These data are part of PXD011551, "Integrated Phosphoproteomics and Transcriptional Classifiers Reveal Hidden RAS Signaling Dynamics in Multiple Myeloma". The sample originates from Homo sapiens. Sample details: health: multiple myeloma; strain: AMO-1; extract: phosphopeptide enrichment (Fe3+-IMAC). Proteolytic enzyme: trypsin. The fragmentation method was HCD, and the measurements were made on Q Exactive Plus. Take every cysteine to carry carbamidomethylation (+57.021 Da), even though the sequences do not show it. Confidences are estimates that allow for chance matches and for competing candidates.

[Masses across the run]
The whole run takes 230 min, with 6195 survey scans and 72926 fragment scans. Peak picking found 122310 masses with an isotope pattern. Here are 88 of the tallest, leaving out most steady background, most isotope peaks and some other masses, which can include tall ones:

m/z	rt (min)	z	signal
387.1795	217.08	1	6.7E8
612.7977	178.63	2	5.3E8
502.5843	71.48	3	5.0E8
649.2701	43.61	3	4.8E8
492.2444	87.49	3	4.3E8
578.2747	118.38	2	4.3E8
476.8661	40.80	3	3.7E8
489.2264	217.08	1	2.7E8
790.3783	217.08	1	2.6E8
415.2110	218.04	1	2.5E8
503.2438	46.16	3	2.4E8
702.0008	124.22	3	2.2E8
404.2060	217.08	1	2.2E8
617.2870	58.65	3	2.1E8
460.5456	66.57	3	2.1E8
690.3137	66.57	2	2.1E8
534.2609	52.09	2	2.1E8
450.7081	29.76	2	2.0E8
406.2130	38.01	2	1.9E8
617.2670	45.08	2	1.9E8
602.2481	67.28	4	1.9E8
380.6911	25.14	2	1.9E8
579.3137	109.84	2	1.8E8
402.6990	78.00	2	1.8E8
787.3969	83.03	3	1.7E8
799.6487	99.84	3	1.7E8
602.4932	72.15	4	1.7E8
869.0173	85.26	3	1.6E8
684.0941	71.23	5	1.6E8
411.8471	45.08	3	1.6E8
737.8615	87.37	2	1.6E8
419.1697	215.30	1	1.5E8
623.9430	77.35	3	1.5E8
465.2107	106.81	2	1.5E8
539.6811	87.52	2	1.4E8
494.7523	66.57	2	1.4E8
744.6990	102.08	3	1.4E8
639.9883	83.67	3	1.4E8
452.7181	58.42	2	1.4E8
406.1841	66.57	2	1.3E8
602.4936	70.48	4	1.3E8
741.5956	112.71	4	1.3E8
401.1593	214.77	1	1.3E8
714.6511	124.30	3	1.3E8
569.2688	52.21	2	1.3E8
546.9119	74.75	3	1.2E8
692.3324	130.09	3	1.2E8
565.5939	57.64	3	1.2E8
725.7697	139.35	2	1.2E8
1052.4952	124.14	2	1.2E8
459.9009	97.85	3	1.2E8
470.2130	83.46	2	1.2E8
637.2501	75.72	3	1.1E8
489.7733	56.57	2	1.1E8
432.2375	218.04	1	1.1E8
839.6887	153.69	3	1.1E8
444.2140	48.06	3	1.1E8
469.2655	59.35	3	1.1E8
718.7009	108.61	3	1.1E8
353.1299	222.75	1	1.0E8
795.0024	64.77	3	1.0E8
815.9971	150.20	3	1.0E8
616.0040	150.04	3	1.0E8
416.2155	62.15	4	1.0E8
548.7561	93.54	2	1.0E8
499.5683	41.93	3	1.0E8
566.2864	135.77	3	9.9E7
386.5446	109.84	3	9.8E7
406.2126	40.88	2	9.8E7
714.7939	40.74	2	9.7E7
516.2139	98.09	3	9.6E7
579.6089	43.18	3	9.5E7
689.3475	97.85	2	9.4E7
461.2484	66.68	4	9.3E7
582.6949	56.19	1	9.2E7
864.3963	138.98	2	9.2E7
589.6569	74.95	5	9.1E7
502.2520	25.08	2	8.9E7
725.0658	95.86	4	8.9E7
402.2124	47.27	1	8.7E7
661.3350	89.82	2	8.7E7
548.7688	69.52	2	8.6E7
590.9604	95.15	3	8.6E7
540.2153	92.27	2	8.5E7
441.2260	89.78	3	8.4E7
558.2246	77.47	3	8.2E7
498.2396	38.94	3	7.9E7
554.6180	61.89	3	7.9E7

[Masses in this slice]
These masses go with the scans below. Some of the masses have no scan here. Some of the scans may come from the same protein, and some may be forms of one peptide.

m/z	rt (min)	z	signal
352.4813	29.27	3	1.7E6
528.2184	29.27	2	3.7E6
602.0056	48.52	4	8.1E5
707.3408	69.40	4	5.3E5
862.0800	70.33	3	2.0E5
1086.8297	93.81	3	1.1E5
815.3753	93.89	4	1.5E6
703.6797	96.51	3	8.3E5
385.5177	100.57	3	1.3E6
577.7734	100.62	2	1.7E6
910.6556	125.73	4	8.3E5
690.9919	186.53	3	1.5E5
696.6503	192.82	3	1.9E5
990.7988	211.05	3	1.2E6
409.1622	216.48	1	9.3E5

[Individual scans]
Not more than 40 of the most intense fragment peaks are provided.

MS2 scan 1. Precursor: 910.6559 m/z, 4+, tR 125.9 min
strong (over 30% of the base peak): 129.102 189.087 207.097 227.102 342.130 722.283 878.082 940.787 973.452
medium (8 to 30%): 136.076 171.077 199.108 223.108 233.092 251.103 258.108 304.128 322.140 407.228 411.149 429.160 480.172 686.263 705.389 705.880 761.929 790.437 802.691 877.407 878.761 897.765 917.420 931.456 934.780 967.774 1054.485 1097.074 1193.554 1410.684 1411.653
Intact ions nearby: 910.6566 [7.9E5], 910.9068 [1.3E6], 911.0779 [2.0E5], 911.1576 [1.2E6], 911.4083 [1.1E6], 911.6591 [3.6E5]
Fragment ions: 136.076 immonium Y; 189.087 y_2-H2O; 207.097 y_2; 223.108 a_2; 233.092 b_2-H2O; 251.103 b_2; 304.128 b_3-H2O; 322.140 b_3; 342.130 int. PED; 429.160 int. PEDS; 705.389 b_13^2; 722.283 y_7; 761.929 b_14^2; 790.437 b_15^2; 973.452 b_26^3; 1410.684 b_26-H3PO4^2
Peptide: YSAILKRPGTQGHLGPEKEEEES[Phospho]DGEPEDSSTS
Confidence: 0.60

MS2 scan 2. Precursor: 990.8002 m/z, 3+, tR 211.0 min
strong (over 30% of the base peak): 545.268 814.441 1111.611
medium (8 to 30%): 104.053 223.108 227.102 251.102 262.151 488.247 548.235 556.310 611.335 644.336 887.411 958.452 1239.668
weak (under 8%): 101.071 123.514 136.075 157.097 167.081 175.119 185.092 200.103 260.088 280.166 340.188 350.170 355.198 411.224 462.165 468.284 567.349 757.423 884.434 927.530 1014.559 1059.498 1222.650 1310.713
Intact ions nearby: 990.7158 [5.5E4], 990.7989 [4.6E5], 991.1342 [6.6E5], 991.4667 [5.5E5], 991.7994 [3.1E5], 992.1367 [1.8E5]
Fragment ions: 101.071 immonium Q; 104.053 immonium M; 136.075 immonium Y; 157.097 int. VG; 167.081 int. PS-H2O; 175.119 y_1; 185.092 int. PS; 200.103 int. AQ; 223.108 a_2; 227.102 int. EP; 251.102 b_2; 260.088 int. SGD; 262.151 y_2; 340.188 int. PEL; 350.170 b_3; 355.198 int. PSLG; 411.224 int. PELA; 468.284 int. PSLGL; 488.247 y_4; 545.268 y_5; 548.235 b_5-H3PO4; 556.310 y_11^2; 567.349 int. PSLGLV; 611.335 y_12-H2O^2; 644.336 y_6; 757.423 y_7; 814.441 y_8; 887.411 b_8-H3PO4; 927.530 y_9; 958.452 b_9-H3PO4; 1014.559 y_10; 1059.498 b_10-H3PO4; 1111.611 y_11; 1222.650 y_12-NH3; 1239.668 y_12; 1310.713 y_13
Peptide: SYVS[Phospho]EPELATLSGDMAQPSLGLVGPESR
Confidence: 0.85
Other possibilities: SYVSEPELATLS[Phospho]GDMAQPSLGLVGPESR [0.05]
These differ only in where the modification sits.

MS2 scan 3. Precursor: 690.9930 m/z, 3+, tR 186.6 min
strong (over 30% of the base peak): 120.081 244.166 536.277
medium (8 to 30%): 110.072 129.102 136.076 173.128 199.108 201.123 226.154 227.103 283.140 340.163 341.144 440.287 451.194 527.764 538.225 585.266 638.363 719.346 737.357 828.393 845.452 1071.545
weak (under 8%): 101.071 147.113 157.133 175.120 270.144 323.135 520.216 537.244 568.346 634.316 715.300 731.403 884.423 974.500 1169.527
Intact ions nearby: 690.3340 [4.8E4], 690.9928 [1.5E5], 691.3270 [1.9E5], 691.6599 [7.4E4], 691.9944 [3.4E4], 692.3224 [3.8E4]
Fragment ions: 101.071 a_1; 120.081 immonium F; 129.102 y_1-H2O; 136.076 immonium Y; 147.113 y_1; 173.128 int. SL-CO; 199.108 int. PE-CO; 201.123 int. SL; 226.154 y_2-H2O; 227.103 int. PE; 244.166 y_2; 283.140 b_3; 323.135 b_4-NH3; 340.163 b_4; 341.144 int. PEN; 440.287 y_4-H3PO4; 451.194 b_5-NH3; 520.216 int. QT[Phospho]LP; 536.277 y_9-H3PO4^2; 537.244 b_6-H2O; 538.225 b_6-NH3; 568.346 y_5-H3PO4; 585.266 y_9^2; 731.403 y_6-H3PO4; 737.357 b_8-H2O; 845.452 y_7-H3PO4; 884.423 b_9-H2O; 974.500 y_8-H3PO4; 1071.545 y_9-H3PO4; 1169.527 y_9
Peptide: QGPGQSLSFPENYQT[Phospho]LPK
Confidence: 0.99

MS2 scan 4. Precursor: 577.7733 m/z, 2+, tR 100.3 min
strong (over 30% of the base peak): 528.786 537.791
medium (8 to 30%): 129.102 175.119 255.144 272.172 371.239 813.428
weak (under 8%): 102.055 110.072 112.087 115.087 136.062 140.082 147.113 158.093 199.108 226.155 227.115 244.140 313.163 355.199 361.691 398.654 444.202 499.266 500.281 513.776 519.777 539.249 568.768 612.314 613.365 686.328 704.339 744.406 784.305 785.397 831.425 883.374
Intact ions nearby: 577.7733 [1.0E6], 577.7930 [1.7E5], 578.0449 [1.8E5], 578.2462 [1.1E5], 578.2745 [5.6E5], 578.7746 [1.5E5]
Fragment ions: 102.055 immonium E; 112.087 immonium R-NH3; 158.093 y_1-NH3; 175.119 y_1; 227.115 b_2-NH3; 244.140 b_2; 255.144 y_2-NH3; 272.172 y_2; 313.163 b_3-H3PO4; 371.239 y_3; 444.202 b_4-H3PO4; 500.281 y_4; 528.786 prec-H3PO4^2; 568.768 prec-H2O^2; 613.365 y_5; 686.328 b_6-H3PO4; 744.406 y_6; 784.305 b_6; 785.397 b_7-H3PO4; 813.428 y_7-H3PO4; 883.374 b_7
Peptide: SRS[Phospho]MLEVPR
Confidence: 0.98

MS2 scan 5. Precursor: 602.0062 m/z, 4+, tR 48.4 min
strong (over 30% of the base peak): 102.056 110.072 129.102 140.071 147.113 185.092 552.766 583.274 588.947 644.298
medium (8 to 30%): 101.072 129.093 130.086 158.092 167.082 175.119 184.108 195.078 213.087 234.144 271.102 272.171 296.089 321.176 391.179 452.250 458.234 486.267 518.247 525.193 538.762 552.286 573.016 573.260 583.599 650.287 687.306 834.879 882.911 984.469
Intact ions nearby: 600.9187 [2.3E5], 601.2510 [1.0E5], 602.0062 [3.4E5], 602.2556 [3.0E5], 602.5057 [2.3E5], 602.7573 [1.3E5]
Fragment ions: 101.072 a_1; 102.056 immonium E; 110.072 immonium H; 129.102 y_1-H2O; 130.086 y_1-NH3; 147.113 y_1; 213.087 b_2-NH3; 234.144 y_2; 321.176 y_3; 391.179 y_7^2; 458.234 y_4; 518.247 y_14^3; 573.260 y_5; 588.947 y_16^3; 644.298 y_6; 882.911 y_16^2
Peptide: QTES[Phospho]DPDADRTTLNHADHSSK
Confidence: 0.75
Other possibilities: QT[Phospho]ESDPDADRTTLNHADHSSK [0.15]
These differ only in where the modification sits.

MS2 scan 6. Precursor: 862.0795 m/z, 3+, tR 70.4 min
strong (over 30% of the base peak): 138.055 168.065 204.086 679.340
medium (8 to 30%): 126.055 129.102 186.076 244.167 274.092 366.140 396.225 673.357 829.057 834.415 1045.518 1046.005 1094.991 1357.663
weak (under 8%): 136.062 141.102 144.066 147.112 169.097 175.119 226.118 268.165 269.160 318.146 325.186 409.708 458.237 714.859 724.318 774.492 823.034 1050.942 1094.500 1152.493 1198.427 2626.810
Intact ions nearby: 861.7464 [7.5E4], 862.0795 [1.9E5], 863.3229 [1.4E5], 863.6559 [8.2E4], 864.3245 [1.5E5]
Fragment ions: 141.102 a_2; 169.097 b_2; 175.119 y_1; 226.118 int. APG; 268.165 b_3; 325.186 int. PVQ; 396.225 b_4; 673.357 y_6; 679.340 y_13^2; 714.859 y_14^2; 834.415 y_17^2; 1045.518 y_9; 1094.500 y_21^2; 1357.663 y_13
Peptide: APVQPQQS[Phospho]PAAAPGGTDEKPSGKER selected as M+1
Confidence: 0.75
Other possibilities: APVQPQ[Deamidated]QS[Phospho]PAAAPGGTDEKPSGKER [0.05]; APVQPQQ[Deamidated]S[Phospho]PAAAPGGTDEKPSGKER [0.05]
Deamidation and a 13C precursor both add about 1 Da.

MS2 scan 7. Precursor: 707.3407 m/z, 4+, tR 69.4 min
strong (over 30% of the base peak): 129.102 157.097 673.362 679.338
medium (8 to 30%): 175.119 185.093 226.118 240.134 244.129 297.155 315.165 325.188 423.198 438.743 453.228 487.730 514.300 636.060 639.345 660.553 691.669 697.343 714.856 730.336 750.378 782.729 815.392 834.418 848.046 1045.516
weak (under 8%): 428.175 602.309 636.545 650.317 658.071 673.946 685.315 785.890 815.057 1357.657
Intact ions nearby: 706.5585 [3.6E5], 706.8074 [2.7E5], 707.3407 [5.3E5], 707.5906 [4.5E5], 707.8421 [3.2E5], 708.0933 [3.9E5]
Fragment ions: 157.097 int. PS-CO; 175.119 y_1; 185.093 int. PS; 226.118 b_2-H2O; 240.134 int. PAA; 244.129 b_2; 297.155 b_3-H2O; 315.165 b_3; 325.188 int. PVQ; 428.175 int. PGGTD; 453.228 y_13^3; 639.345 b_6; 673.362 y_6; 679.338 y_13^2; 714.856 y_14^2; 750.378 y_15^2; 785.890 y_16^2; 834.418 y_17^2; 1045.516 y_9; 1357.657 y_13
Peptide: DKAPVQPQQS[Phospho]PAAAPGGTDEKPSGKER
Confidence: 0.90

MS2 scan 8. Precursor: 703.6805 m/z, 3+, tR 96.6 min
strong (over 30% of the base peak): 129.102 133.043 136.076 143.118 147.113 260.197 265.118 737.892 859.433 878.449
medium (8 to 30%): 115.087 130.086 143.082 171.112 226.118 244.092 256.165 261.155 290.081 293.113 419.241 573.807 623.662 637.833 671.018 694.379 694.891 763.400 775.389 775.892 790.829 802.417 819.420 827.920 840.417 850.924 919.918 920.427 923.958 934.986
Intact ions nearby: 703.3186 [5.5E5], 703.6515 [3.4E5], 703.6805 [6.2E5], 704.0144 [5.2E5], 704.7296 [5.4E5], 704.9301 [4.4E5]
Fragment ions: 115.087 a_2; 129.102 y_1-H2O; 130.086 y_1-NH3; 143.082 b_2; 147.113 y_1; 256.165 b_3; 261.155 y_2; 671.018 prec-H3PO4^3; 763.400 y_13-H3PO4^2; 819.420 b_15-H3PO4^2; 827.920 y_14-H3PO4^2; 878.449 y_15-H3PO4^2; 934.986 y_16-H3PO4^2
Peptide: AAITETQRKPS[Phospho]EDEVLNK
Confidence: 0.70
Other possibilities: AAITET[Phospho]QRKPSEDEVLNK [0.15]
These differ only in where the modification sits.

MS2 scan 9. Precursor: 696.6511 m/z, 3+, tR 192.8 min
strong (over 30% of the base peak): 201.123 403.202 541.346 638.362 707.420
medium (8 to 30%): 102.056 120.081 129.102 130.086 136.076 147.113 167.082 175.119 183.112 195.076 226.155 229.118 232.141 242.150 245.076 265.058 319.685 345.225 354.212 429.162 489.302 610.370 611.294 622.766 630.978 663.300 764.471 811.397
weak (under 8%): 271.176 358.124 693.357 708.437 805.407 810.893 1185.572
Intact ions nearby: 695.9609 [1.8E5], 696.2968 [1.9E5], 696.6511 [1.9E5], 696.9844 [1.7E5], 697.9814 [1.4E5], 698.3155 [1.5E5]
Fragment ions: 175.119 y_1; 201.123 a_2; 226.155 int. PK; 229.118 b_2; 232.141 y_2; 265.058 int. S[Phospho]P; 271.176 y_5^2; 345.225 y_3; 354.212 y_7-H3PO4^2; 403.202 y_7^2; 541.346 y_5; 610.370 y_6-H3PO4; 707.420 y_7-H3PO4
Peptide: DLSTS[Phospho]PKPS[Phospho]PIPS[Phospho]PVLGR
Confidence: 0.45
Other possibilities: DLS[Phospho]TSPKPS[Phospho]PIPS[Phospho]PVLGR [0.15]; DLS[Phospho]TS[Phospho]PKPSPIPS[Phospho]PVLGR [0.10]; DLST[Phospho]SPKPS[Phospho]PIPS[Phospho]PVLGR [0.10]
These differ only in where the modification sits.

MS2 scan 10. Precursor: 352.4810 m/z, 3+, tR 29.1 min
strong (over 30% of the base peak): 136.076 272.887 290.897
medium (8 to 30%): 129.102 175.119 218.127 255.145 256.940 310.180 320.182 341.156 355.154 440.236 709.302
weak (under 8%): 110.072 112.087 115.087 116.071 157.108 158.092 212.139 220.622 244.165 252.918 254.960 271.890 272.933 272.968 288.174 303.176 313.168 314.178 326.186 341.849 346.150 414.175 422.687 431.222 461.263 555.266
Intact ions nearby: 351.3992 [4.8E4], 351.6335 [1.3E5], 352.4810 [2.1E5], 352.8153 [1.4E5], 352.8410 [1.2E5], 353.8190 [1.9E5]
Fragment ions: 110.072 immonium H; 112.087 immonium R-NH3; 136.076 immonium Y; 157.108 y_1-H2O; 158.092 y_1-NH3; 175.119 y_1; 220.622 y_3^2; 303.176 y_2; 341.156 y_6-H3PO4^2; 422.687 y_7-H3PO4^2; 440.236 y_3; 555.266 y_4
Peptide: LYS[Phospho]GDHQR
Confidence: 0.95

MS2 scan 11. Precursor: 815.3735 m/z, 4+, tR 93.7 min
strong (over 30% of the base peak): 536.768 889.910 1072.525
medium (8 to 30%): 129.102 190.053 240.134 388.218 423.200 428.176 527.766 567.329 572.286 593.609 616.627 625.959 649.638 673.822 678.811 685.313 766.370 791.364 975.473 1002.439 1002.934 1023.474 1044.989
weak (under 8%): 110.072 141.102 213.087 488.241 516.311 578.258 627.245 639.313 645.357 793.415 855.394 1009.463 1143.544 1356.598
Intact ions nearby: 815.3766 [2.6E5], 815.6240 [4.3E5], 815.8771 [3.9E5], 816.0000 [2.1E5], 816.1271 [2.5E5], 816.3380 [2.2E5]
Fragment ions: 129.102 y_1-H2O; 190.053 b_1; 240.134 int. PAA; 388.218 y_4; 428.176 int. PGGTD; 488.241 y_10^2; 516.311 y_5; 527.766 y_11-H2O^2; 536.768 y_11^2; 572.286 y_12^2; 645.357 y_6; 678.811 b_12^2; 791.364 b_14^2; 855.394 b_15^2; 889.910 b_16-H3PO4^2; 975.473 y_10; 1009.463 b_19-H3PO4^2; 1044.989 b_20-H3PO4^2; 1072.525 y_11; 1143.544 y_12; 1356.598 b_12
Peptide: [Acetyl]-M[Oxidation]EEGGRDKAPVQPQQS[Phospho]PAAAPGGTDEKPSGK
Confidence: 0.90

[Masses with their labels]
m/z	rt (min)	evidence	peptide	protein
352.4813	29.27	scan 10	LYS[Phospho]GDHQR	PLEKHA7
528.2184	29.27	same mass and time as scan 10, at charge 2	LYS[Phospho]GDHQR	PLEKHA7
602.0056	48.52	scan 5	QTES[Phospho]DPDADRTTLNHADHSSK (site uncertain)	EHBP1
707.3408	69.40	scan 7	DKAPVQPQQS[Phospho]PAAAPGGTDEKPSGKER	PSMD2
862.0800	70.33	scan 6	APVQPQQS[Phospho]PAAAPGGTDEKPSGKER selected as M+1 (uncertain)	PSMD2
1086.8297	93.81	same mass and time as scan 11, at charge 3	[Acetyl]-M[Oxidation]EEGGRDKAPVQPQQS[Phospho]PAAAPGGTDEKPSGK	PSMD2
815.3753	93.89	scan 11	[Acetyl]-M[Oxidation]EEGGRDKAPVQPQQS[Phospho]PAAAPGGTDEKPSGK	PSMD2
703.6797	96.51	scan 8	AAITETQRKPS[Phospho]EDEVLNK (site uncertain)	EHBP1
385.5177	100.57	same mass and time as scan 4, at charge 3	SRS[Phospho]MLEVPR	PLEKHA7
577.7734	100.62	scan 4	SRS[Phospho]MLEVPR	PLEKHA7
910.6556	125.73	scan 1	YSAILKRPGTQGHLGPEKEEEES[Phospho]DGEPEDSSTS (uncertain)	DIS3L2, if the peptide is right
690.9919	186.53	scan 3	QGPGQSLSFPENYQT[Phospho]LPK	PLEKHA7
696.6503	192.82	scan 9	DLSTS[Phospho]PKPS[Phospho]PIPS[Phospho]PVLGR (only a guess)	EHBP1, if the peptide is right
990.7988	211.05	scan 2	SYVS[Phospho]EPELATLSGDMAQPSLGLVGPESR (site uncertain)	PLEKHA7
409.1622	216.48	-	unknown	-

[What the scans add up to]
- Scans 2, 3, 4 and 10: 4 peptides of Pleckstrin homology domain-containing family A member 7 (PLEKHA7, Q6IQ23). These scans cover residues 458-475, 554-562, 983-1010 and 1061-1068 of its 1121 residues.
- Scans 5 and 8: 2 peptides of EH domain-binding protein 1 (EHBP1, Q8NDI1). These scans cover residues 784-804 and 1048-1065 of its 1231 residues. Scan 9 may belong here too.
- Scans 6, 7 and 11: 3 peptides of 26S proteasome non-ATPase regulatory subunit 2 (PSMD2, Q13200). These scans cover residues 1-33 of its 908 residues.